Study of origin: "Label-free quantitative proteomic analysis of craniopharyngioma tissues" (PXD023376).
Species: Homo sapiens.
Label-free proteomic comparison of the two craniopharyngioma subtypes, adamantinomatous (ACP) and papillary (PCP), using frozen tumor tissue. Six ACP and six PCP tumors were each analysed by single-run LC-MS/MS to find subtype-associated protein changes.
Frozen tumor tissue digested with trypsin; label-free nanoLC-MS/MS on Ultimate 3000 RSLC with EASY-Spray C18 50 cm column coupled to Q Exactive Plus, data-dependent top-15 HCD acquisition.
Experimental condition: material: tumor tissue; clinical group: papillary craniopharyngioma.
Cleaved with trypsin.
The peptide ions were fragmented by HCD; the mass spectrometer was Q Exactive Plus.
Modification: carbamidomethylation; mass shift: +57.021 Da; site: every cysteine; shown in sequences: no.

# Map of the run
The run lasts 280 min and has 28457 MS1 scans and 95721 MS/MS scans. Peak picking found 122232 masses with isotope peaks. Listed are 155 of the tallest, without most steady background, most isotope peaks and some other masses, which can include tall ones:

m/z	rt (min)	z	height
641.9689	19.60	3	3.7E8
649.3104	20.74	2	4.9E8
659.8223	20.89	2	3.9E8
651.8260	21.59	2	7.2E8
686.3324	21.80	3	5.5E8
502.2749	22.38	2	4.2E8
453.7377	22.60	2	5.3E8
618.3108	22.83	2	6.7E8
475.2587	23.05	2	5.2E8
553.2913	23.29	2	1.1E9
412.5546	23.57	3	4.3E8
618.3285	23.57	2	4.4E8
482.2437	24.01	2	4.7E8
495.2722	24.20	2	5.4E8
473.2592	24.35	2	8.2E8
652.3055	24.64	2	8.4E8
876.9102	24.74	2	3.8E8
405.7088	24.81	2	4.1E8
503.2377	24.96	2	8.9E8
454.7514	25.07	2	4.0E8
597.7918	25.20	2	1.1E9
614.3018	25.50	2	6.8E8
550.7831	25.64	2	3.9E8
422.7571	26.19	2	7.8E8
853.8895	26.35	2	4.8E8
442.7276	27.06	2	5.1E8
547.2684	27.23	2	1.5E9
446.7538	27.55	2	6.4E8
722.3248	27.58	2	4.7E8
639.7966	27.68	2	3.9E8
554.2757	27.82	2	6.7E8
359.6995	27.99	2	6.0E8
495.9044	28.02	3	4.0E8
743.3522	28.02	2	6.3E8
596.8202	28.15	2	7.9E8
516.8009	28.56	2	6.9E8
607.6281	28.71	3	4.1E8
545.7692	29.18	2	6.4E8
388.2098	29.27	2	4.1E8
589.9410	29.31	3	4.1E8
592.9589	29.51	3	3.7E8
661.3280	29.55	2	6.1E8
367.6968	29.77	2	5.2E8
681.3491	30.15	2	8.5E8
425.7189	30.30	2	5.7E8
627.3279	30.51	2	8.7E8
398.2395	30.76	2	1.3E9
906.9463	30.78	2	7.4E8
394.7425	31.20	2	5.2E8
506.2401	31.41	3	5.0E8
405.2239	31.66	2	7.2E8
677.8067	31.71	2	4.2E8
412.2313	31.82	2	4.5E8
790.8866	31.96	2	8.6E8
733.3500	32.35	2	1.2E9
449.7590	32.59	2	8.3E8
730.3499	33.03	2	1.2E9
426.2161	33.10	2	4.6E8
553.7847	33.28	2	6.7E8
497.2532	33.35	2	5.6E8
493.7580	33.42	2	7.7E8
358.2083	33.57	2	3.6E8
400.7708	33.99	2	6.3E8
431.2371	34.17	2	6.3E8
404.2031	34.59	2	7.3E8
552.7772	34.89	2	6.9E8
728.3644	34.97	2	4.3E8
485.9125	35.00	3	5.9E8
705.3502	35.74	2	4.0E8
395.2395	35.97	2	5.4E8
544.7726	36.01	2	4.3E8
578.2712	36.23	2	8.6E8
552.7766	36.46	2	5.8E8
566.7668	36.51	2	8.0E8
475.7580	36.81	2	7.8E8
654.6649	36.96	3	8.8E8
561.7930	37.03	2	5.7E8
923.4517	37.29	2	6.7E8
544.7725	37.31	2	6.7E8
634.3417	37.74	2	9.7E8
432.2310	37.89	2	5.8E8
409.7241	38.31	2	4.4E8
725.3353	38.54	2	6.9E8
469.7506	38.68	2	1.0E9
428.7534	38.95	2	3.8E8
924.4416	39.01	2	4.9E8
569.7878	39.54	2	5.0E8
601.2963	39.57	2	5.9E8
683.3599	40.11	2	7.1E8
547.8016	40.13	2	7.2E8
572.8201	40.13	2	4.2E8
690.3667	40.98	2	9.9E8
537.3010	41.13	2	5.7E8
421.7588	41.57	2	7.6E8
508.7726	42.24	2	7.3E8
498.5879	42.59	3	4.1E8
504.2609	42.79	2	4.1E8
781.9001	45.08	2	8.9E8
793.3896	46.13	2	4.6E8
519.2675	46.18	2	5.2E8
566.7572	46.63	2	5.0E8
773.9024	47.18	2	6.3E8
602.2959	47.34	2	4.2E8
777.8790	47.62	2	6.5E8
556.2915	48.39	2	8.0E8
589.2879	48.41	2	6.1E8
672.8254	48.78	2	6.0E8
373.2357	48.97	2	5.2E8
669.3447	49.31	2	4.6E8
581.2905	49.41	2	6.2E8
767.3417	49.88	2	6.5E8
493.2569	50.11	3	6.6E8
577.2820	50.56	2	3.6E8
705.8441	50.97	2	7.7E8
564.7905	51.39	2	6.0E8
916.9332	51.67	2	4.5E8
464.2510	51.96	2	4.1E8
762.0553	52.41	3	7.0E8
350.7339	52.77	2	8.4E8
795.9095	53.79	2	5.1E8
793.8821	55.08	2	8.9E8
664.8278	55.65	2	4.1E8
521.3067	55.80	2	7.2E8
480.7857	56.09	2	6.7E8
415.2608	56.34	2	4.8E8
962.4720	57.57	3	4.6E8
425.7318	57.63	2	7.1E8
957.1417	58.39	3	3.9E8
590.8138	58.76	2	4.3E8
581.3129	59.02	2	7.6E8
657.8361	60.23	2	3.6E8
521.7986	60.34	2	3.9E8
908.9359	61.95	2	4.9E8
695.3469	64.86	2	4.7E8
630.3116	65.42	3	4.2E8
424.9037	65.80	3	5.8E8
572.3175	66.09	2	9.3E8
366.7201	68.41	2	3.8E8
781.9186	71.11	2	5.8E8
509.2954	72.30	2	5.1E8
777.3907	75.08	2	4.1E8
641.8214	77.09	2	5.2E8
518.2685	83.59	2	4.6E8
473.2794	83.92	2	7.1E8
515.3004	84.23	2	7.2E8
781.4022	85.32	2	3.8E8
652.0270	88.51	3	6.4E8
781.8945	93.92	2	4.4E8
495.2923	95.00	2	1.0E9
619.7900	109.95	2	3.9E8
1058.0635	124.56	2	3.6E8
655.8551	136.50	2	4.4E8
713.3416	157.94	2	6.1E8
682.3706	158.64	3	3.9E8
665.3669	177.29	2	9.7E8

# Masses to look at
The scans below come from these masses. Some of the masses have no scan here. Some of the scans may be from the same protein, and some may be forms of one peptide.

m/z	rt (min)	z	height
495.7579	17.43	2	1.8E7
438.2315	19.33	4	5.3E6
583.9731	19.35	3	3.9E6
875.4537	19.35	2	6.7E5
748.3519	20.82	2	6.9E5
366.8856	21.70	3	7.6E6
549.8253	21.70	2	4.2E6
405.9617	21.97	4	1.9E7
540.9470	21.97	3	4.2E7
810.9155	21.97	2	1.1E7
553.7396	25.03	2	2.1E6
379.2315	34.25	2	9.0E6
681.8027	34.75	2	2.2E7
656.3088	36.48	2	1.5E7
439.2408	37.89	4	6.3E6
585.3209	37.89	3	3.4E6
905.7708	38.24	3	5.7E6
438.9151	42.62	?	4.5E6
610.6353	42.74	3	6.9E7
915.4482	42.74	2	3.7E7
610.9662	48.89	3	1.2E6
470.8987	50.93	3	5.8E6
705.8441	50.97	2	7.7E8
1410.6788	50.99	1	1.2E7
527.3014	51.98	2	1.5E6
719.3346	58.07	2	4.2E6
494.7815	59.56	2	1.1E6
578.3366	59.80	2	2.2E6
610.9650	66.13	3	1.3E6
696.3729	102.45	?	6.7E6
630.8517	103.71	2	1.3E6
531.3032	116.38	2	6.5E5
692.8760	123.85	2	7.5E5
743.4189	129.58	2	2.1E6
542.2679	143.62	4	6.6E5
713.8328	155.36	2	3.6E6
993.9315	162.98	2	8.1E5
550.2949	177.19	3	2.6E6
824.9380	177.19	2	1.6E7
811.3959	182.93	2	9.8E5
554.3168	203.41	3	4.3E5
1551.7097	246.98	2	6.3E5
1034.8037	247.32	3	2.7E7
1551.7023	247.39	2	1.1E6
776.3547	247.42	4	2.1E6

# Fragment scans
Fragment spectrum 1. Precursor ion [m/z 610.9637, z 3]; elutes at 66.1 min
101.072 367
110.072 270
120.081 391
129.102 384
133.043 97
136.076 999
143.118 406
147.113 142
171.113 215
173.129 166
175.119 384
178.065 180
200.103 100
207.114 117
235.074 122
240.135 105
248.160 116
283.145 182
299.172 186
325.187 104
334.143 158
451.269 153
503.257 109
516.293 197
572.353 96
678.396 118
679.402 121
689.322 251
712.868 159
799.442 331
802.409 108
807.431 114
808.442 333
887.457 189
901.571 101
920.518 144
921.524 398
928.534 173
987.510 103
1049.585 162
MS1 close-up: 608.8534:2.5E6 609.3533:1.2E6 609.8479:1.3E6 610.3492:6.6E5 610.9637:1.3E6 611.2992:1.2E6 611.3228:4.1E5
Assigned peaks: imm(Q) (101.072), imm(C(cam)) (133.043), y1 (175.119), b2-NH3 (240.135), y4 (503.257), y6 (689.322), y7 (802.409)
Candidate sequences: {"KQCANLQN[+0.9840]AIADAEQR": 0.40, "KQCAN[+0.9840]LQNAIADAEQR": 0.30, "KQCANLQ[+0.9840]NAIADAEQR": 0.05}
Protein: Keratin, type II cytoskeletal 5 (KRT5, P13647) (or a close relative), if the peptide is right

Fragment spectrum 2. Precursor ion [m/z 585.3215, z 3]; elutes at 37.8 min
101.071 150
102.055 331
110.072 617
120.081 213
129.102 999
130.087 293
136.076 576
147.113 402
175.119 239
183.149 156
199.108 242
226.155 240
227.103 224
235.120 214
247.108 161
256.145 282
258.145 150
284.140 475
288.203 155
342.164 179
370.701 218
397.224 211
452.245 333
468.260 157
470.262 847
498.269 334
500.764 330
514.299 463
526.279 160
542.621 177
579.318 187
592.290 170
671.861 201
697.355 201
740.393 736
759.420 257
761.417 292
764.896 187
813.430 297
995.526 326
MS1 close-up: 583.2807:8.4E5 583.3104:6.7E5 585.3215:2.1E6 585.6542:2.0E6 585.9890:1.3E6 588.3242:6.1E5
Assigned peaks: imm(E) (102.055), imm(H) (110.072), y1-H2O (129.102), y1-NH3 (130.087), imm(Y) (136.076), y1 (147.113), internal PE-CO (199.108), b2 (226.155), internal PE (227.103), internal PH (235.120), internal PW-CO (256.145), y2-H2O (258.145), internal PW (284.140), internal PWL (397.224), y4-H2O (452.245), internal PWLA (468.260), y4 (470.262), y8++ (498.269), internal PHYK (526.279), y13+++ (542.621), prec-H2O+++ (579.318), y11++ (671.861), b6 (759.420), y6 (761.417), y12++ (764.896), y13++ (813.430), y8 (995.526)
Candidate sequences: {"KPWLAYPHYKPPEK": 0.99}
Protein: Prenylcysteine oxidase 1 (PCYOX1, Q9UHG3)

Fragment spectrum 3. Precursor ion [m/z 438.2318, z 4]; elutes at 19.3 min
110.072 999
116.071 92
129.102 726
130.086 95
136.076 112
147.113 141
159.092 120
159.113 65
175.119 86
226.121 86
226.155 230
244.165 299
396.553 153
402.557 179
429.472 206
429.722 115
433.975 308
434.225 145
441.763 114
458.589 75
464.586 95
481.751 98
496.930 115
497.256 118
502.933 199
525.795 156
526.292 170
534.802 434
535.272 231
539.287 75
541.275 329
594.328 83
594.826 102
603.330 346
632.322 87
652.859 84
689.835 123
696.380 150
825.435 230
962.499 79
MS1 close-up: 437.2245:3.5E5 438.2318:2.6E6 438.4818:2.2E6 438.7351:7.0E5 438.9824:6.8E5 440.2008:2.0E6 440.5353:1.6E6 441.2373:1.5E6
Assigned peaks: imm(H) (110.072), y1-H2O (129.102), y1-NH3 (130.086), y1 (147.113), imm(W) (159.092), b2-H2O (226.121), y2-H2O (226.155), y2 (244.165), y9+++ (402.557), prec-NH3++++ (433.975), prec-NH3++++ iso1 (434.225), y7++ (441.763), y11+++ (464.586), y12+++ (502.933), y8-H2O++ (525.795), y8-NH3++ (526.292), y8++ (534.802), b13+++ (535.272), y13+++ (541.275), y9-H2O++ (594.328), y9-H2O++ iso1 (594.826), y9++ (603.330), y10++ (652.859), b11++ (689.835), y11++ (696.380)
Candidate sequences: {"KDN[+0.9840]SVHWERPQKPK": 0.90, "KDNSVHWERPQKPK as its M+1 isotope": 0.05}
Protein: Alpha-2-macroglobulin (A2M, P01023)

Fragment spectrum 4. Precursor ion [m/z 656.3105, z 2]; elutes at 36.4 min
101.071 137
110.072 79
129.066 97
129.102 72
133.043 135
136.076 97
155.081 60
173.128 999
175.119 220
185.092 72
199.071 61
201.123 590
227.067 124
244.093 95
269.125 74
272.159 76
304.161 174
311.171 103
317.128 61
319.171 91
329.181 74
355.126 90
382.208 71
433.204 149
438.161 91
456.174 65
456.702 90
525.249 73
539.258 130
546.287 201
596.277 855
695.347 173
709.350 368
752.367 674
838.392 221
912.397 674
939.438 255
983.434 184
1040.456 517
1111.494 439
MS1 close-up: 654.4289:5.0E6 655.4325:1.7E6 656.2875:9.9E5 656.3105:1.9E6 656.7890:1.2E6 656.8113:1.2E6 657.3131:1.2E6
Assigned peaks: internal AG-CO (101.071), internal AG (129.066), imm(C(cam)) (133.043), imm(Y) (136.076), a2 (173.128), y1 (175.119), b2 (201.123), b3 (272.159), b4-H2O (311.171), internal CGV (317.128), y3 (319.171), b4 (329.181), b5-H2O (382.208), y9++ (456.702), y5 (539.258), y6 (596.277), y7 (695.347), y8 (752.367), y9 (912.397), y10 (983.434), y11 (1040.456), y12 (1111.494)
Candidate sequences: {"SLAGACGVGGYGSR": 0.99}
Protein: Keratin, type II cytoskeletal 5 (KRT5, P13647) (or a close relative)

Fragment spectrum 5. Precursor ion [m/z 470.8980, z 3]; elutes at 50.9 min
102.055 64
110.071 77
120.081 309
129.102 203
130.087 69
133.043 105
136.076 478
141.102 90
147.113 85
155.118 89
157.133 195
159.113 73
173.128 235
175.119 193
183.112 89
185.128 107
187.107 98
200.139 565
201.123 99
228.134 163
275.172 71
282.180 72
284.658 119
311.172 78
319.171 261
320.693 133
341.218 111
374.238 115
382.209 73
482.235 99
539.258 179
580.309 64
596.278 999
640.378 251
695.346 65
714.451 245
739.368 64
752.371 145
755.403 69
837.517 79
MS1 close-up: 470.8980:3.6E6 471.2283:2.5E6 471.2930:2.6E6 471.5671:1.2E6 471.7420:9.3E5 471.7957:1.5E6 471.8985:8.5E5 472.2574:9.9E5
Compared with scan 4, this peptide measures about 99.07 Da heavier. The peaks in common include that scan's y1, y3, y5, y6, y7 and y8.
Assigned peaks: imm(C(cam)) (133.043), imm(Y) (136.076), a2 (159.113), y1 (175.119), b2 (187.107), b3-H2O (282.180), y3 (319.171), y4 (482.235), y5 (539.258), y6 (596.278), y7 (695.346), y8 (752.371)
Candidate sequences: {"VSLAGACGVGGYGSR": 0.99}
Protein: Keratin, type II cytoskeletal 5 (KRT5, P13647) (or a close relative)

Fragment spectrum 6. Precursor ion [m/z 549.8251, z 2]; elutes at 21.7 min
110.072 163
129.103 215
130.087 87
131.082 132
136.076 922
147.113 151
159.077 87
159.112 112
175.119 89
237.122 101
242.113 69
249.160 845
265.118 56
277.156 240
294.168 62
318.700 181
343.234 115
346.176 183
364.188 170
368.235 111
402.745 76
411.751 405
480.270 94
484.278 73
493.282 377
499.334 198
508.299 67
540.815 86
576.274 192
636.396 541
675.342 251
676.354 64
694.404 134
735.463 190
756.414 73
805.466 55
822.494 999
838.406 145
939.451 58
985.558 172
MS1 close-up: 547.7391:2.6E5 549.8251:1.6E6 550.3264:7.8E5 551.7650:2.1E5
Assigned peaks: imm(H) (110.072), y1-H2O (129.103), y1-NH3 (130.087), imm(Y) (136.076), y1 (147.113), a2 (249.160), b2 (277.156), internal HR (294.168), y5++ (318.700), y3 (343.234), b3-H2O (346.176), b3 (364.188), y6++ (368.235), y7-H2O++ (402.745), y7++ (411.751), internal SVHR (480.270), y8-H2O++ (484.278), y8++ (493.282), y4 (499.334), prec-H2O++ (540.815), y5 (636.396), y6 (735.463), b6 (756.414), y7-NH3 (805.466), y7 (822.494), y8 (985.558)
Candidate sequences: {"LYSVHRPVK": 0.99}
Protein: Microfibrillar-associated protein 5 (MFAP5, Q13361)

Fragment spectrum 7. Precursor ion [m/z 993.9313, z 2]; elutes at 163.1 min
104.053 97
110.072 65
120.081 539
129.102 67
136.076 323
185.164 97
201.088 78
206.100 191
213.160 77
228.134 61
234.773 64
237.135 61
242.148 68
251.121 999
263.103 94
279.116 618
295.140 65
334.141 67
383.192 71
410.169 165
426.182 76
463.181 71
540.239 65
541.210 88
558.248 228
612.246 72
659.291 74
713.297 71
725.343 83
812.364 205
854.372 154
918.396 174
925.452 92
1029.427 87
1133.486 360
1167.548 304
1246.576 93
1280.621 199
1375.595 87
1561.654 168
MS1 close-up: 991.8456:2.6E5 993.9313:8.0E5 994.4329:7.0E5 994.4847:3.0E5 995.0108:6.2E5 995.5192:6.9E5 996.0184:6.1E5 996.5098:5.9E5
Assigned peaks: imm(M) (104.053), imm(H) (110.072), imm(F) (120.081), internal AE (201.088), internal HV (237.135), a2 (251.121), internal FD (263.103), b2 (279.116), internal FDA (334.141), internal FFD (410.169), b3 (426.182), internal FDAE (463.181), y5-H2O (540.239), b4 (541.210), y5 (558.248), b5 (612.246), y6 (659.291), b7 (854.372), y8 (918.396), y9-NH3 (1029.427), y10 (1133.486), y11 (1246.576), y12 (1375.595), y14 (1561.654)
Candidate sequences: {"MFFDAELSQMQTHVSDT": 0.99}
Protein: Keratin, type II cytoskeletal 5 (KRT5, P13647) (or a close relative)

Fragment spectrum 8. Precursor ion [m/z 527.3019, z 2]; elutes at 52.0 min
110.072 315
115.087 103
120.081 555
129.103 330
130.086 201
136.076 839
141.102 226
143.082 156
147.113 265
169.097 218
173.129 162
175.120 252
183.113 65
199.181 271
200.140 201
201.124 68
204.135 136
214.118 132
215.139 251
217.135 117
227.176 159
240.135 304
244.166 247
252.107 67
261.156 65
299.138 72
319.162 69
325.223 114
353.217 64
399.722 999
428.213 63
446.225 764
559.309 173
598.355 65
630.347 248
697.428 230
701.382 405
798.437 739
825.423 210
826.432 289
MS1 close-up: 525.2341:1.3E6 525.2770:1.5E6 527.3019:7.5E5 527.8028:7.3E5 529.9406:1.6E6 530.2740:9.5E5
Assigned peaks: a2 (115.087), y1-H2O (129.103), y1-NH3 (130.086), internal PA-CO (141.102), b2 (143.082), y1 (147.113), internal PA (169.097), internal PAA (240.135), a4 (325.223), b4 (353.217), y8++ (399.722), y4-H2O (428.213), y4 (446.225), y5 (559.309), y6 (630.347), y7 (701.382), y8 (798.437)
Candidate sequences: {"AAIPAALPSDK": 0.99}
Protein: Sterol 26-hydroxylase, mitochondrial (CYP27A1, Q02318)

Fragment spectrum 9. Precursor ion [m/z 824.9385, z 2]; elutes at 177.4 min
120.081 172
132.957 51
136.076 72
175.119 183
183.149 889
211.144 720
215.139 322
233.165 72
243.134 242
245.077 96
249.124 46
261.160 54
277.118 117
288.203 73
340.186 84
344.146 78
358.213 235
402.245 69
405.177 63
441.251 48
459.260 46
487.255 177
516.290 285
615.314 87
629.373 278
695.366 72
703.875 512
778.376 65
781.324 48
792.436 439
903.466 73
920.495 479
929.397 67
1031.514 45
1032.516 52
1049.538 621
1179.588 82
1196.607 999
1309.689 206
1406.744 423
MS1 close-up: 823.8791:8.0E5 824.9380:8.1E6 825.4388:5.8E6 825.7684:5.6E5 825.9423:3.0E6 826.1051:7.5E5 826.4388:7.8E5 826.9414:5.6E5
Assigned peaks: imm(F) (120.081), imm(Y) (136.076), y1 (175.119), internal PL-CO (183.149), internal PL (211.144), a2 (215.139), internal LF-CO (233.165), b2 (243.134), internal FE-CO (249.124), internal LF (261.160), internal FE (277.118), y2 (288.203), b3 (340.186), internal PLF (358.213), y3 (402.245), internal FEQ (405.177), internal EPLF (487.255), y4 (516.290), internal PLFEQ (615.314), y5 (629.373), y11-NH3++ (695.366), y11++ (703.875), internal PLFEQY (778.376), y6 (792.436), y7-NH3 (903.466), y7 (920.495), y8-NH3 (1032.516), y8 (1049.538), y9-NH3 (1179.588), y9 (1196.607), y10 (1309.689), y11 (1406.744)
Candidate sequences: {"LEPLFEQYINNLR": 0.99}
Protein: Keratin, type II cytoskeletal 5 (KRT5, P13647) (or a close relative)

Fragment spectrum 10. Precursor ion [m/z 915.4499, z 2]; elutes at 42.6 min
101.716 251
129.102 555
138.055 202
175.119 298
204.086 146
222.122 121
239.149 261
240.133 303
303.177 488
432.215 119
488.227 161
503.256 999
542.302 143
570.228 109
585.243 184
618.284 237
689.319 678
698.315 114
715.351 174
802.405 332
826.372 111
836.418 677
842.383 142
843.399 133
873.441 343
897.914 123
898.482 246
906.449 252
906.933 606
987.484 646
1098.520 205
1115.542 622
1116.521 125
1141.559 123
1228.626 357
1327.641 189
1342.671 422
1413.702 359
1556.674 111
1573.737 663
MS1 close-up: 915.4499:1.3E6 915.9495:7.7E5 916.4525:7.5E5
Assigned peaks: y1 (175.119), b2-H2O (239.149), b2-NH3 (240.133), y2 (303.177), y3 (432.215), b4 (488.227), y4 (503.256), b5-NH3 (585.243), y5 (618.284), y6 (689.319), b6 (715.351), y7 (802.405), y8 (873.441), prec-H2O++ (906.449), prec-NH3++ (906.933), y9 (987.484), y10-NH3 (1098.520), y10 (1115.542), y11 (1228.626), b12 (1327.641), y12 (1342.671), y13 (1413.702), y14 (1573.737)
Candidate sequences: {"KQCANLQNAIADAEQR": 0.99}
Protein: Keratin, type II cytoskeletal 5 (KRT5, P13647) (or a close relative)

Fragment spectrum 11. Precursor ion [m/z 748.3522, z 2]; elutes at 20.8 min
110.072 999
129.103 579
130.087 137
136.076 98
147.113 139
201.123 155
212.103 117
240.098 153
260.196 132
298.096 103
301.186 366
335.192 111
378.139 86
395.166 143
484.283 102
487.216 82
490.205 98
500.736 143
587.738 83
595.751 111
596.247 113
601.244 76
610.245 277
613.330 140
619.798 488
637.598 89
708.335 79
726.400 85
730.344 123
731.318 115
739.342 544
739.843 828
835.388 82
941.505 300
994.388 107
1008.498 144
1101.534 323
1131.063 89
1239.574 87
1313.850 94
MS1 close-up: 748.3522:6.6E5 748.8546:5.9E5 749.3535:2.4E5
Assigned peaks: imm(H) (110.072), y1-H2O (129.103), y1-NH3 (130.087), y1 (147.113), b2-H2O (240.098), y2 (260.196), internal HC (298.096), b3-NH3 (378.139), b3 (395.166), y4 (484.283), b10-NH3++ (610.245), y5 (613.330), y10++ (619.798), y6 (726.400), prec-H2O++ (739.342), prec-NH3++ (739.843), y8 (941.505), b8-H2O (994.388), y9 (1101.534)
Candidate sequences: {"QEHCSQLESHLK": 0.99}
Protein: Early endosome antigen 1 (EEA1, Q15075)

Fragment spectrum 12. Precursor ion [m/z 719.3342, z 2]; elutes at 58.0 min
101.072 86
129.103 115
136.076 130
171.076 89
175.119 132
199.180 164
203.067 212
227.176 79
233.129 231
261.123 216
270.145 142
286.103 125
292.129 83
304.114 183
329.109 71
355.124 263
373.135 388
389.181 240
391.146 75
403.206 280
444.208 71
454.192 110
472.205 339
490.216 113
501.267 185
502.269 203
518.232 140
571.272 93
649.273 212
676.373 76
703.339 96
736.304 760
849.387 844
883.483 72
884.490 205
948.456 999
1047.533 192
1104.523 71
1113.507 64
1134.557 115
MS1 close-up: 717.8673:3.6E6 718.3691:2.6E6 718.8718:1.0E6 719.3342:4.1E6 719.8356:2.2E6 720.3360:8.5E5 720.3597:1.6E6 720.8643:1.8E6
Assigned peaks: y1 (175.119), b2 (203.067), b3-H2O (286.103), b3 (304.114), b4-H2O (373.135), b4 (391.146), y3 (403.206), b5-H2O (472.205), b5 (490.216), y4 (518.232), b6-H2O (571.272), y5 (649.273), y6 (736.304), y7 (849.387), y8 (948.456), y9 (1047.533), y10 (1134.557)
Candidate sequences: {"SDTSVVLSMDNNR": 0.99}
Protein: Keratin, type II cytoskeletal 5 (KRT5, P13647) (or a close relative)

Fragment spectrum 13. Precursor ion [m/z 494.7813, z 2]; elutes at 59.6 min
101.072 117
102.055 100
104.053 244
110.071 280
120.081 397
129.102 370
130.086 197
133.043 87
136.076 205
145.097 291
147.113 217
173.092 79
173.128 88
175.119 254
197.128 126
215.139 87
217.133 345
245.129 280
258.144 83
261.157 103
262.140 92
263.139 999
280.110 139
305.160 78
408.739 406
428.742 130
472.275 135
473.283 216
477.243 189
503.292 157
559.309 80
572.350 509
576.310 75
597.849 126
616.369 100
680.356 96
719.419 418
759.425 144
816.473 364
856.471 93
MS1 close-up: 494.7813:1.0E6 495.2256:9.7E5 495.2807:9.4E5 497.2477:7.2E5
Assigned peaks: imm(Q) (101.072), imm(F) (120.081), a2 (145.097), b2 (173.092), y1 (175.119), y7++ (408.739), y4 (473.283), y5 (572.350), y6 (719.419), y7 (816.473)
Candidate sequences: {"TAPFVQIGR": 0.99}
Protein: Transmembrane protein 43 (TMEM43, Q9BTV4)

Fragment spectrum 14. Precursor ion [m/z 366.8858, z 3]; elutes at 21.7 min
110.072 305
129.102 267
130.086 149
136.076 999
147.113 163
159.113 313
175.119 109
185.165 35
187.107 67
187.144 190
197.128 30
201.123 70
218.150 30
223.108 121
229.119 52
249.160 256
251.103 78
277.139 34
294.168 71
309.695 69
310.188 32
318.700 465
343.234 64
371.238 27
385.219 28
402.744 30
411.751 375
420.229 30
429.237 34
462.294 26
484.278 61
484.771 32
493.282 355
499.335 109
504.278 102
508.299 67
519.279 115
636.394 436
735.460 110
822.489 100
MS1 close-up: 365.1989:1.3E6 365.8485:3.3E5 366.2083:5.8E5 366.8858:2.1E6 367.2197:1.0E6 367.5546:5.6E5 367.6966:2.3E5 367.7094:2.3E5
Same neutral mass as scan 6, at another charge and at about the same time. The peaks in common include that scan's y3, y4, y5, y5++, y6, y7, y7++ and y8++.
Assigned peaks: imm(H) (110.072), y1-H2O (129.102), y1-NH3 (130.086), imm(Y) (136.076), y1 (147.113), internal SV-CO (159.113), internal SV (187.107), internal PV (197.128), internal YS-CO (223.108), a2 (249.160), internal YS (251.103), internal HR (294.168), y5-NH3++ (310.188), y5++ (318.700), y3 (343.234), y7-H2O++ (402.744), y7++ (411.751), y8-H2O++ (484.278), y8-NH3++ (484.771), y8++ (493.282), y4 (499.335), y5 (636.394), y6 (735.460), y7 (822.489)
Candidate sequences: {"LYSVHRPVK": 0.99}
Protein: Microfibrillar-associated protein 5 (MFAP5, Q13361)

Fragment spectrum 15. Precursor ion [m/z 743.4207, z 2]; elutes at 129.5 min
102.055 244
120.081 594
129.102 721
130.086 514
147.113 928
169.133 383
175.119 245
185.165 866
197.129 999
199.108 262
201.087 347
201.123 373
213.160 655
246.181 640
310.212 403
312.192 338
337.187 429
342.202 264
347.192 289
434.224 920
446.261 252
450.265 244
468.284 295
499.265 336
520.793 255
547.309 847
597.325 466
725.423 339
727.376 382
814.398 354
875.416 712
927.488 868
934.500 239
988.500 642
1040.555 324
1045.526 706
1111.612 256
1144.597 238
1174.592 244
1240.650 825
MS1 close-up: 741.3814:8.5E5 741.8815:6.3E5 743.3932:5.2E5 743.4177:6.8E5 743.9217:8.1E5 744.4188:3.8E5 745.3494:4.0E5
Assigned peaks: imm(E) (102.055), y1-H2O (129.102), y1-NH3 (130.086), y1 (147.113), y2 (246.181), internal LDL (342.202), y4 (446.261), b4 (499.265), b9++ (520.793), b10-H2O++ (547.309), b6 (727.376), b7 (814.398), b8 (927.488), b9 (1040.555), b10 (1111.612), b11 (1240.650)
Candidate sequences: {"RNLDLDSIIAEVK": 0.99}
Protein: Keratin, type II cytoskeletal 5 (KRT5, P13647) (or a close relative)

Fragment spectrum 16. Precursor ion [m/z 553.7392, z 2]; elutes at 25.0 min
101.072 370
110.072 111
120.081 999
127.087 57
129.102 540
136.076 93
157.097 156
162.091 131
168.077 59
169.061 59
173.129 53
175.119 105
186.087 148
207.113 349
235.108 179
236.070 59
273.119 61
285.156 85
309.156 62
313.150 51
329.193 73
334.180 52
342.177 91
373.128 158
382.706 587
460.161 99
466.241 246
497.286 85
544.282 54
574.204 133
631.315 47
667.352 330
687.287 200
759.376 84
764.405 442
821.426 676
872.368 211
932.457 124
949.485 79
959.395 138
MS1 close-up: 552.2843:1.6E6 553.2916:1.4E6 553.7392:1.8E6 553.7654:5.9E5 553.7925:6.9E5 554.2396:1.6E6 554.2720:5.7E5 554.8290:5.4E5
Assigned peaks: imm(Q) (101.072), imm(H) (110.072), imm(F) (120.081), a2 (207.113), b2 (235.108), y2 (236.070), internal SGQ (273.119), y3 (373.128), y4 (460.161), y5 (574.204), y6 (687.287), y8 (872.368), y9 (959.395)
Candidate sequences: {"FSGQLNSHGC": 0.99}
Protein: Alpha-2-macroglobulin (A2M, P01023)

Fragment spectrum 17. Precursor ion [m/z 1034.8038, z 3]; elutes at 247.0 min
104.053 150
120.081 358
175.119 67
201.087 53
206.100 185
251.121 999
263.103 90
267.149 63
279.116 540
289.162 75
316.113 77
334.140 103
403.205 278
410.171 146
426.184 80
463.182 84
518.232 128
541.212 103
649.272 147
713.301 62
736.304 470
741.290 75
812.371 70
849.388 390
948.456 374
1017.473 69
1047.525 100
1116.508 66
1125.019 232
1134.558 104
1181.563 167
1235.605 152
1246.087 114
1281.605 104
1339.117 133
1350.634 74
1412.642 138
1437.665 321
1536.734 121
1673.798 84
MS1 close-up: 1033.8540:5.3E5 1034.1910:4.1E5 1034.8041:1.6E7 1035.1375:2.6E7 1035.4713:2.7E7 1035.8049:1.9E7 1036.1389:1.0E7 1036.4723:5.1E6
Against scan 7, the neutral mass is about 1115.54 Da heavier. Shared peaks include scan 7's b2, b3 and b4. Moved by the same mass: scan 7's y5 to 1673.798 (y15 here).
Assigned peaks: imm(M) (104.053), imm(F) (120.081), y1 (175.119), internal AE (201.087), a2 (251.121), internal FD (263.103), b2 (279.116), y2 (289.162), internal DAE (316.113), internal FDA (334.140), y3 (403.205), internal FFD (410.171), b3 (426.184), internal FDAE (463.182), y4 (518.232), b4 (541.212), y5 (649.272), a6 (713.301), y6 (736.304), b6 (741.290), y7 (849.388), y8 (948.456), y18++ (1017.473), y9 (1047.525), y20-NH3++ (1116.508), y20++ (1125.019), y10 (1134.558), y21++ (1181.563), y11 (1235.605), y22++ (1246.087), y23++ (1281.605), y24++ (1339.117), y12 (1350.634), y25++ (1412.642), y13 (1437.665), y14 (1536.734), y15 (1673.798)
Candidate sequences: {"MFFDAELSQMQTHVSDTSVVLSMDNNR": 0.99}
Protein: Keratin, type II cytoskeletal 5 (KRT5, P13647) (or a close relative)

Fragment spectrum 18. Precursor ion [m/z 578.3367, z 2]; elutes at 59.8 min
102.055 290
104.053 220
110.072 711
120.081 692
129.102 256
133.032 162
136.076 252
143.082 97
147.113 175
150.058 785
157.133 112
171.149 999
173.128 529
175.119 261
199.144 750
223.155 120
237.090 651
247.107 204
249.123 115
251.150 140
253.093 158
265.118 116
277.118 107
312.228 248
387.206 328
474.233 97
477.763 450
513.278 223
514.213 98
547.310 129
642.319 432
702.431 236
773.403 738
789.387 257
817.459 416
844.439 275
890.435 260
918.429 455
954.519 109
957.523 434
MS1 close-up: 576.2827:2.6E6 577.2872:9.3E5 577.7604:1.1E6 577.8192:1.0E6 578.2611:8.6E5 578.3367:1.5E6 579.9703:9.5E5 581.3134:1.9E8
Assigned peaks: imm(E) (102.055), y1-H2O (129.102), y1 (147.113), a2 (171.149), b2 (199.144), b3 (312.228), y7++ (387.206), internal PETGE (514.213), y5 (547.310), y7 (773.403), y8 (844.439), y9 (957.523)
Candidate sequences: {"VVLAPETGELK": 0.99}
Protein: Sterol 26-hydroxylase, mitochondrial (CYP27A1, Q02318)

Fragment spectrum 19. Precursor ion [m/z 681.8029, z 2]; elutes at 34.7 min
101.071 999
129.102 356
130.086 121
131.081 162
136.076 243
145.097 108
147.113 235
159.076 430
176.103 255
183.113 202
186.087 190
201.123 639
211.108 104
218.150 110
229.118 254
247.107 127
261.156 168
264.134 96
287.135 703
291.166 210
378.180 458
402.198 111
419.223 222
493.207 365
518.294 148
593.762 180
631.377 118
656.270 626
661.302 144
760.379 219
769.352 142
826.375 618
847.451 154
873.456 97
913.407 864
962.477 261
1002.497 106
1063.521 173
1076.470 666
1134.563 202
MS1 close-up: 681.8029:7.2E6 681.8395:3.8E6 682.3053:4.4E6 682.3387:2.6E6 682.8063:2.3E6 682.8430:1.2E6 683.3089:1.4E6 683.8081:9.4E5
Assigned peaks: imm(Q) (101.071), y1-H2O (129.102), y1-NH3 (130.086), a2 (131.081), imm(Y) (136.076), y1 (147.113), b2 (159.076), internal GQ (186.087), y2-NH3 (201.123), y2 (218.150), b3 (287.135), y3 (378.180), y4 (493.207), y10-H2O++ (593.762), y5 (656.270), y6 (769.352), y7 (826.375), y8 (913.407), y9 (1076.470)
Candidate sequences: {"TGQYSGIYDCAK": 0.99}
Protein: Mitochondrial adenyl nucleotide antiporter SLC25A24 (SLC25A24, Q6NUK1)

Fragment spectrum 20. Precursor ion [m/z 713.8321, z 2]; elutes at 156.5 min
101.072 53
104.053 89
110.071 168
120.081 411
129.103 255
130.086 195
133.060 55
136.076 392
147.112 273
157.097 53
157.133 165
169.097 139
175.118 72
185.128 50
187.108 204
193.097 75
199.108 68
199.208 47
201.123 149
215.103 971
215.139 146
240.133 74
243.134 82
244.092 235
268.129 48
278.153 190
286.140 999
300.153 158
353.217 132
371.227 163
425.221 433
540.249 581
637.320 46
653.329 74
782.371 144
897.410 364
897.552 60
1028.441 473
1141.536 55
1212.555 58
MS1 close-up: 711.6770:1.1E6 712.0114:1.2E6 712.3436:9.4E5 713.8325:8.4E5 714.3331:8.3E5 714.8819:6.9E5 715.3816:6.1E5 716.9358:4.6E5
Assigned peaks: imm(M) (104.053), imm(F) (120.081), y1-H2O (129.103), y1-NH3 (130.086), y1 (147.112), internal AL-CO (157.133), internal AL (185.128), a2 (187.108), b2 (215.103), internal EI-CO (215.139), internal EI (243.134), b3-H2O (268.129), y2 (278.153), b3 (286.140), internal DAL (300.153), y3 (425.221), y4 (540.249), y5 (653.329), y6 (782.371), y7 (897.410), y8 (1028.441), y9 (1141.536), y10 (1212.555)
Candidate sequences: {"VDALMDEIN[+0.9840]FMK": 0.99}
Protein: Keratin, type II cytoskeletal 5 (KRT5, P13647) (or a close relative)

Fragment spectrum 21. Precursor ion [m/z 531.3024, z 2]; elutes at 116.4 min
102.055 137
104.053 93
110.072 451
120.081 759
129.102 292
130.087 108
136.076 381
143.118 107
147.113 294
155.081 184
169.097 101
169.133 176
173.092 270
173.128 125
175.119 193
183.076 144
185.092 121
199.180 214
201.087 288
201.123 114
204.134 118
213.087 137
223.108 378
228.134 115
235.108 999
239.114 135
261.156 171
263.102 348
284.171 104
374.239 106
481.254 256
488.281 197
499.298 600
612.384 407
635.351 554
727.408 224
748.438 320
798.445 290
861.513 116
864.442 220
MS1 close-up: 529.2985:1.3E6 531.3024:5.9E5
Assigned peaks: a1 (102.055), imm(F) (120.081), y1-H2O (129.102), y1-NH3 (130.087), y1 (147.113), a2 (173.092), b2-H2O (183.076), b2 (201.087), y2 (204.134), internal LGG (228.134), y3 (261.156), y4 (374.239), y5 (488.281), y6 (635.351), y7 (748.438), y8 (861.513)
Candidate sequences: {"EALLFNLGGK": 0.99}
Protein: Transmembrane ascorbate-dependent reductase CYB561 (CYB561, P49447)
Further peaks fit a co-eluting peptide: DFADIPNLR (2+, m/z 530.78): y1 (175.119), b2 (263.102), y4 (499.298), y5 (612.384), y6 (727.408), y7 (798.445)

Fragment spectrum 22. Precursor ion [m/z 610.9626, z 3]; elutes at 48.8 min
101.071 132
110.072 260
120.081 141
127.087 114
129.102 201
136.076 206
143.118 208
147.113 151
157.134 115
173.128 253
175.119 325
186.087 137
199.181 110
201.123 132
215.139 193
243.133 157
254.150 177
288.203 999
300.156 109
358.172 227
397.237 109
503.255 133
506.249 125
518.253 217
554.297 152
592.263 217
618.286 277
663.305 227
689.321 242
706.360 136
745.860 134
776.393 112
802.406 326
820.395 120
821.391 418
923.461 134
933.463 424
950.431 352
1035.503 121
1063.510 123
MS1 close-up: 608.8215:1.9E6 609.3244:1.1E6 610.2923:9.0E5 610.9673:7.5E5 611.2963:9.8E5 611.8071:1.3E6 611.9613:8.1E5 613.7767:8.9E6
Assigned peaks: imm(Q) (101.071), b2-H2O++ (120.081), y1 (175.119), y4 (503.255), y5 (618.286), y6 (689.321), y7 (802.406)
Candidate sequences: {"KQCANLQN[+0.9840]AIADAEQR": 0.35, "KQCAN[+0.9840]LQNAIADAEQR": 0.35, "KQ[+0.9840]CANLQNAIADAEQR": 0.05, "KQCANLQ[+0.9840]NAIADAEQR": 0.05}
Protein: Keratin, type II cytoskeletal 5 (KRT5, P13647) (or a close relative)

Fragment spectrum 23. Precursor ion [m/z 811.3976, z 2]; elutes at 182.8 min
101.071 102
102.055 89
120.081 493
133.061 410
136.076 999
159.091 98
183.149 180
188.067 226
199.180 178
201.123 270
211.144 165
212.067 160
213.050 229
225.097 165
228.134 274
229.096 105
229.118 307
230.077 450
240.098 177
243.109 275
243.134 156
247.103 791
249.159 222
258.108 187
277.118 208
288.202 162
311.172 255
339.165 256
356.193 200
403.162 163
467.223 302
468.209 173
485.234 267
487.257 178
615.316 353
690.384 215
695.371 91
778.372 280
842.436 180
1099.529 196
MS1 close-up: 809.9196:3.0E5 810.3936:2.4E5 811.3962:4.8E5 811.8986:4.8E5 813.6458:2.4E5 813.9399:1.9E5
Assigned peaks: a1 (101.071), imm(E) (102.055), imm(F) (120.081), y1 (133.061), imm(Y) (136.076), internal PL-CO (183.149), internal PL (211.144), b2-H2O (225.097), internal NL (228.134), y2-NH3 (230.077), internal EQ-H2O (240.098), b2 (243.109), internal LE (243.134), y2 (247.103), internal EQ (258.108), internal FE (277.118), b3-NH3 (339.165), b3 (356.193), b4-H2O (467.223), b4-NH3 (468.209), b4 (485.234), internal EPLF (487.257), internal PLFEQ (615.316), b6 (695.371), internal PLFEQY (778.372), b7 (842.436), b9 (1099.529)
Candidate sequences: {"QNLEPLFEQYINN": 0.99}
Protein: Keratin, type II cytoskeletal 5 (KRT5, P13647) (or a close relative)

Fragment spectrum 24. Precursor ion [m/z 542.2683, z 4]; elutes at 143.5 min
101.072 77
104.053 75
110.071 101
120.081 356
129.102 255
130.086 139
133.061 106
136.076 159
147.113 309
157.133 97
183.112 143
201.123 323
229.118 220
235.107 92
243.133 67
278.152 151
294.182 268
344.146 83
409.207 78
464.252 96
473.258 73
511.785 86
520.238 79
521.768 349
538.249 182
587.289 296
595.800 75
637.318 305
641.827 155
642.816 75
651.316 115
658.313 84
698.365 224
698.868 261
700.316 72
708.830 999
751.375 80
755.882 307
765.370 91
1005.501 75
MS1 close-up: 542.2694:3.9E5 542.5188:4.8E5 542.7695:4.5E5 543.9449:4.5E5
Assigned peaks: imm(Q) (101.072), imm(M) (104.053), imm(F) (120.081), y1-H2O (129.102), y1-NH3 (130.086), y1 (147.113), internal LD-CO (201.123), internal LD (229.118), internal EL (243.133), y2 (294.182), internal VED (344.146), y3 (409.207), b8++ (464.252), y4-H2O (520.238), b9++ (521.768), y4 (538.249), b10++ (587.289), y5 (637.318), b11++ (651.316), b6 (658.313), b12-NH3++ (700.316), b12++ (708.830), b13++ (765.370)
Candidate sequences: {"GRLDSELRN[+0.9840]MQDLVEDFK": 0.98}
Protein: Keratin, type II cytoskeletal 5 (KRT5, P13647) (or a close relative)

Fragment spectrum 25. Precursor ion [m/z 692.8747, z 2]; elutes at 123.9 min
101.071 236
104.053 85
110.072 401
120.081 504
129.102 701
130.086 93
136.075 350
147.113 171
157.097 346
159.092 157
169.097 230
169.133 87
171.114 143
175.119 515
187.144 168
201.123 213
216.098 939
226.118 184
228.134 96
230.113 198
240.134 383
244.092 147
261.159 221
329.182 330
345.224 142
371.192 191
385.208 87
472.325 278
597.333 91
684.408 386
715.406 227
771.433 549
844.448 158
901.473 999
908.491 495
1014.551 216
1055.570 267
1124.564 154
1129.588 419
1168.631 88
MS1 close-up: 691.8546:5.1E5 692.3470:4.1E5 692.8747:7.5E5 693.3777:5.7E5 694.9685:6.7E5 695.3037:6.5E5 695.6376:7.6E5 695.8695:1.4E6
Assigned peaks: imm(Q) (101.071), a2 (129.102), b2 (157.097), y1 (175.119), y3 (345.224), b4 (371.192), internal VDIG (385.208), y6 (715.406), y7 (844.448), y8 (901.473), y9 (1014.551), y10 (1129.588)
Candidate sequences: {"GVVDIGELQEGLR": 0.99}
Protein: Mitochondrial adenyl nucleotide antiporter SLC25A24 (SLC25A24, Q6NUK1)

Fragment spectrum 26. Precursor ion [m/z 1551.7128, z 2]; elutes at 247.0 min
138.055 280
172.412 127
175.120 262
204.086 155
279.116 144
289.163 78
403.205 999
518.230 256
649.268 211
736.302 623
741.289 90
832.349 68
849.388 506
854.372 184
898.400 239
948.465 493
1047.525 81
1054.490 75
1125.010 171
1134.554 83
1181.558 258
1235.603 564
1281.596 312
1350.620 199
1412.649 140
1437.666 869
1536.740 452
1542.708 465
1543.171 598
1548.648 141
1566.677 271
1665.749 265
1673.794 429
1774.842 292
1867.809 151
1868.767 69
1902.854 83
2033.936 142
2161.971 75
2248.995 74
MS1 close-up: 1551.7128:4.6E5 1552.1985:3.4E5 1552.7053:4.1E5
Same neutral mass as scan 17, in a different charge state and at about the same time. Recurring here: that scan's y12, y13, y14, y15, y20++, y21++, y23++ and y25++.
Assigned peaks: y1 (175.120), b2 (279.116), y2 (289.163), y3 (403.205), y4 (518.230), y5 (649.268), y6 (736.302), b6 (741.289), y7-NH3 (832.349), y7 (849.388), b7 (854.372), y8 (948.465), y9 (1047.525), y20++ (1125.010), y10 (1134.554), y21++ (1181.558), y11 (1235.603), y23++ (1281.596), y12 (1350.620), y25++ (1412.649), y13 (1437.666), y14 (1536.740), prec-H2O++ (1542.708), prec-NH3++ (1543.171), b13-H2O (1548.648), b13 (1566.677), b14 (1665.749), y15 (1673.794), y16 (1774.842), b16 (1867.809), y18 (2033.936), y19 (2161.971), y20 (2248.995)
Candidate sequences: {"MFFDAELSQMQTHVSDTSVVLSMDNNR": 0.90}
Protein: Keratin, type II cytoskeletal 5 (KRT5, P13647) (or a close relative)

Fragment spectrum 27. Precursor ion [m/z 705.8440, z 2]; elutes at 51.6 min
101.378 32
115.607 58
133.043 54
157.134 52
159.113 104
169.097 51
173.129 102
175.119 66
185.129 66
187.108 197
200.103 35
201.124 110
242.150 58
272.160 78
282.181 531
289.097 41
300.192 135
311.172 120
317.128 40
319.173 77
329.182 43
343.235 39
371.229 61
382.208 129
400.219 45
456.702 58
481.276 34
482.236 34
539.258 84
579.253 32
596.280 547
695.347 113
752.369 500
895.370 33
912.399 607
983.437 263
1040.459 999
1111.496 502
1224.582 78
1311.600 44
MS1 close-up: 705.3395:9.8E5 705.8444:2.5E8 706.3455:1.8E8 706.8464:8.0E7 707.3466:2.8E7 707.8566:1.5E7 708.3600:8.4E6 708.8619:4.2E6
Same neutral mass as scan 5, at another charge. The peaks in common include scan 5's b2, y1, y3, y4, y5, y6, y7 and y8.
Assigned peaks: imm(C(cam)) (133.043), internal LA-CO (157.134), a2 (159.113), b2-H2O (169.097), internal SL-CO (173.129), y1 (175.119), internal LA (185.129), b2 (187.108), internal AGA (200.103), internal SL (201.124), internal LAG (242.150), internal SLA (272.160), b3-H2O (282.181), internal GAC (289.097), b3 (300.192), internal CGV (317.128), y3 (319.173), internal SLAG (329.182), a4 (343.235), b4 (371.229), y9++ (456.702), b6-H2O (481.276), y4 (482.236), y5 (539.258), y6-NH3 (579.253), y6 (596.280), y7 (695.347), y8 (752.369), y9-NH3 (895.370), y9 (912.399), y10 (983.437), y11 (1040.459), y12 (1111.496), y13 (1224.582), y14 (1311.600)
Candidate sequences: {"VSLAGACGVGGYGSR": 0.99}
Protein: Keratin, type II cytoskeletal 5 (KRT5, P13647) (or a close relative)

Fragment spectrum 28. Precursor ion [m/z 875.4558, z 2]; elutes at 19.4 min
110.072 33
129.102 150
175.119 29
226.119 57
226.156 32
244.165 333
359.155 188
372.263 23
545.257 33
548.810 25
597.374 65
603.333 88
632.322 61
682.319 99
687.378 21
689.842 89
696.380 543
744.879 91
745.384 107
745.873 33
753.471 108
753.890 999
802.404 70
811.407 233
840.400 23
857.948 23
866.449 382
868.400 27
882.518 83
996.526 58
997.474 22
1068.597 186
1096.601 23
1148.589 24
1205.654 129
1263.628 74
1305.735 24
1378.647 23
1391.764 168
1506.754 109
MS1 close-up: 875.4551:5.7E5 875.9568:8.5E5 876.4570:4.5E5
Same neutral mass as scan 3, in a different charge state and at about the same time. Recurring here: scan 3's b11++, y2, y9++ and y11++.
Assigned peaks: imm(H) (110.072), y1-H2O (129.102), b2-H2O (226.119), y2-H2O (226.156), y2 (244.165), b3 (359.155), y3 (372.263), b5 (545.257), y5 (597.374), y9++ (603.333), b6 (682.319), y11-H2O++ (687.378), b11++ (689.842), y11++ (696.380), b12-H2O++ (744.879), y12-NH3++ (745.384), y6 (753.471), b12++ (753.890), b13++ (802.404), y13++ (811.407), a7 (840.400), prec-H2O++ (866.449), b7 (868.400), y7 (882.518), y8 (1068.597), y9 (1205.654), b11 (1378.647), y11 (1391.764), b12 (1506.754)
Candidate sequences: {"KDN[+0.9840]SVHWERPQKPK": 0.99}
Protein: Alpha-2-macroglobulin (A2M, P01023)

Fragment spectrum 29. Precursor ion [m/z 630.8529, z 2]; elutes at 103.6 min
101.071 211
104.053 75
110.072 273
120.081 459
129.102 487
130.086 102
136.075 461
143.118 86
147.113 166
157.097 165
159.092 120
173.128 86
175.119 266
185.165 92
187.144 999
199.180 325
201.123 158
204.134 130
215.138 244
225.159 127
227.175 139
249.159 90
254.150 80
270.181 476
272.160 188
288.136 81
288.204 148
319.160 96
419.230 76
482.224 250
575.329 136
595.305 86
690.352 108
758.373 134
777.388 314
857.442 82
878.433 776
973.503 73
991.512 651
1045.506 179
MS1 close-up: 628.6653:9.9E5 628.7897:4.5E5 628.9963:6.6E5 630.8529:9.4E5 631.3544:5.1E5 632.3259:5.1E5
Assigned peaks: imm(F) (120.081), a2 (129.102), b2 (157.097), internal LT-CO (187.144), internal IL-CO (199.180), internal LT (215.138), internal IL (227.175), internal PGV (254.150), b3 (270.181), y4 (419.230), y5 (575.329), y6 (690.352), y7 (777.388), y8 (878.433), y9-H2O (973.503), y9 (991.512)
Candidate sequences: {"GVILTSDRPGVF": 0.99}
Protein: Enoyl-CoA delta isomerase 1, mitochondrial (ECI1, P42126)

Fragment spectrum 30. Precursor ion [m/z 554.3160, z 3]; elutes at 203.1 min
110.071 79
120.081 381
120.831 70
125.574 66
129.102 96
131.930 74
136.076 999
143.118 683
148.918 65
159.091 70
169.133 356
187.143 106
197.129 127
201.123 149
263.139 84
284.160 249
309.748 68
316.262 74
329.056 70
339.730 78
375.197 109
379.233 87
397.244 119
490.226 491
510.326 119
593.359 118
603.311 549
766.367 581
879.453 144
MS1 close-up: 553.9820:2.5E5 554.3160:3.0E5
Assigned peaks: imm(Y) (136.076), y3 (375.197), y4 (490.226), y5 (603.311)
Candidate sequences: {"KLKEIVYPSIDEAR": 0.50}
Protein: Phosphatidylinositol-3-phosphate phosphatase MTMR1 (MTMR1, Q13613), if the peptide is right

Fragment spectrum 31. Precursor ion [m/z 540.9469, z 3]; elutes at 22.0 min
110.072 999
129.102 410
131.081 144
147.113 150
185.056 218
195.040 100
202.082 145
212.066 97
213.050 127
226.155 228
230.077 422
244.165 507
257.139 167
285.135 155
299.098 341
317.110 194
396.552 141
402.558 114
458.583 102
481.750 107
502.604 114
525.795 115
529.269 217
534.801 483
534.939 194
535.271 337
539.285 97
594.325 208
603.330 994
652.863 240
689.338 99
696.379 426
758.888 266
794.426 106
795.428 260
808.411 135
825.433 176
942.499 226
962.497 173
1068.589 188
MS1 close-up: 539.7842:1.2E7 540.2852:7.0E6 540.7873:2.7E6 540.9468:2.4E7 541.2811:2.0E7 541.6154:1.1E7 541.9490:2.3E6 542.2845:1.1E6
Against scan 28, this peptide measures about 129.08 Da lighter. Recurring here: scan 28's y2, y8, y9++ and y11++. Moved by the same mass, divided by the ion's charge: scan 28's b3 to 230.077 (b2 here), b12++ to 689.338 (b11++ here).
Assigned peaks: imm(H) (110.072), y1-H2O (129.102), y1 (147.113), a2 (202.082), b2-H2O (212.066), b2-NH3 (213.050), y2-H2O (226.155), b2 (230.077), y2 (244.165), b3-H2O (299.098), b3 (317.110), y12+++ (502.604), y8-H2O++ (525.795), y8++ (534.801), prec-H2O+++ (534.939), prec-NH3+++ (535.271), y9-H2O++ (594.325), y9++ (603.330), y10++ (652.863), b11++ (689.338), y11++ (696.379), y8 (1068.589)
Candidate sequences: {"DNSVHWERPQKPK": 0.99}
Protein: Alpha-2-macroglobulin (A2M, P01023)

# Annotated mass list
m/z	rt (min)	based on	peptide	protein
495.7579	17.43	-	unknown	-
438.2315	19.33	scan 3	KDN[+0.9840]SVHWERPQKPK	A2M
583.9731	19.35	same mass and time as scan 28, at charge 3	KDN[+0.9840]SVHWERPQKPK	A2M
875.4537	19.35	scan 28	KDN[+0.9840]SVHWERPQKPK	A2M
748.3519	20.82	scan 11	QEHCSQLESHLK	EEA1
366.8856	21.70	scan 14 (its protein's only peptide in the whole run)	LYSVHRPVK	MFAP5 (rests on one peptide)
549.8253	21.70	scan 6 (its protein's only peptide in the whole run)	LYSVHRPVK	MFAP5 (rests on one peptide)
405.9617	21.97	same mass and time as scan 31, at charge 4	DNSVHWERPQKPK	A2M
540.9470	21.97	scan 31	DNSVHWERPQKPK	A2M
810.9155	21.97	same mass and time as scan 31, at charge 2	DNSVHWERPQKPK	A2M
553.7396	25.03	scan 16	FSGQLNSHGC	A2M
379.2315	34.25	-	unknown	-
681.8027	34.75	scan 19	TGQYSGIYDCAK	SLC25A24
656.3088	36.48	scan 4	SLAGACGVGGYGSR	KRT5 (or a close relative)
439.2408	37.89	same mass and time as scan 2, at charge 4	KPWLAYPHYKPPEK	PCYOX1
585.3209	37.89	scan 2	KPWLAYPHYKPPEK	PCYOX1
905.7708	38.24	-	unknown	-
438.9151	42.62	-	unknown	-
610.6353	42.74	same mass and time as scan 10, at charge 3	KQCANLQNAIADAEQR	KRT5 (or a close relative)
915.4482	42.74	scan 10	KQCANLQNAIADAEQR	KRT5 (or a close relative)
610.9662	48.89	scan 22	KQCANLQN[+0.9840]AIADAEQR (site uncertain)	KRT5 (or a close relative)
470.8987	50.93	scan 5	VSLAGACGVGGYGSR	KRT5 (or a close relative)
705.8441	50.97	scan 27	VSLAGACGVGGYGSR	KRT5 (or a close relative)
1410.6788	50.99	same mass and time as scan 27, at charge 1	VSLAGACGVGGYGSR	KRT5 (or a close relative)
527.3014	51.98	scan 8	AAIPAALPSDK	CYP27A1
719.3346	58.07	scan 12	SDTSVVLSMDNNR	KRT5 (or a close relative)
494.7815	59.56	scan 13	TAPFVQIGR	TMEM43
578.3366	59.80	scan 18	VVLAPETGELK	CYP27A1
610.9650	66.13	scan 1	KQCANLQN[+0.9840]AIADAEQR (only a guess)	KRT5 (or a close relative), if the peptide is right
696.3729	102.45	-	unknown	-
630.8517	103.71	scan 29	GVILTSDRPGVF	ECI1
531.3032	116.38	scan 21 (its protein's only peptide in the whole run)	EALLFNLGGK	CYB561 (rests on one peptide)
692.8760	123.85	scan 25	GVVDIGELQEGLR	SLC25A24
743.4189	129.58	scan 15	RNLDLDSIIAEVK	KRT5 (or a close relative)
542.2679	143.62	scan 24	GRLDSELRN[+0.9840]MQDLVEDFK	KRT5 (or a close relative)
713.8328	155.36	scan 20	VDALMDEIN[+0.9840]FMK	KRT5 (or a close relative)
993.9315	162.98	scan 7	MFFDAELSQMQTHVSDT	KRT5 (or a close relative)
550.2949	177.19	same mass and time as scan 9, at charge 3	LEPLFEQYINNLR	KRT5 (or a close relative)
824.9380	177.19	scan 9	LEPLFEQYINNLR	KRT5 (or a close relative)
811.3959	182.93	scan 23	QNLEPLFEQYINN	KRT5 (or a close relative)
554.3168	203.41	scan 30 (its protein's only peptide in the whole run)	KLKEIVYPSIDEAR (uncertain)	MTMR1, if the peptide is right (rests on one peptide)
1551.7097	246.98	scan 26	MFFDAELSQMQTHVSDTSVVLSMDNNR	KRT5 (or a close relative)
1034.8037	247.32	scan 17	MFFDAELSQMQTHVSDTSVVLSMDNNR	KRT5 (or a close relative)
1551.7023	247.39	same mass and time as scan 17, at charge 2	MFFDAELSQMQTHVSDTSVVLSMDNNR	KRT5 (or a close relative)
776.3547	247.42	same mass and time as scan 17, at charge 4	MFFDAELSQMQTHVSDTSVVLSMDNNR	KRT5 (or a close relative)

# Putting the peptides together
- Scans 3, 16, 28 and 31: 3 peptides of Alpha-2-macroglobulin (A2M, P01023). These scans cover residues 290-299 and 1177-1190 of its 1474 residues.
- Scans 4, 5, 7, 9, 10, 12, 15, 17, 20, 22, 23, 24, 26 and 27: 11 peptides of Keratin, type II cytoskeletal 5 (KRT5, P13647). These scans cover residues 49-63, 213-227, 238-255, 293-343 and 405-420 of its 590 residues. 4 of the peptides could also come from a close relative. Scan 1 may belong here too.
- Scans 8 and 18: 2 peptides of Sterol 26-hydroxylase, mitochondrial (CYP27A1, Q02318). These scans cover residues 29-39 and 499-509 of its 531 residues.
- Scans 19 and 25: 2 peptides of Mitochondrial adenyl nucleotide antiporter SLC25A24 (SLC25A24, Q6NUK1). These scans cover residues 37-49 and 321-332 of its 477 residues.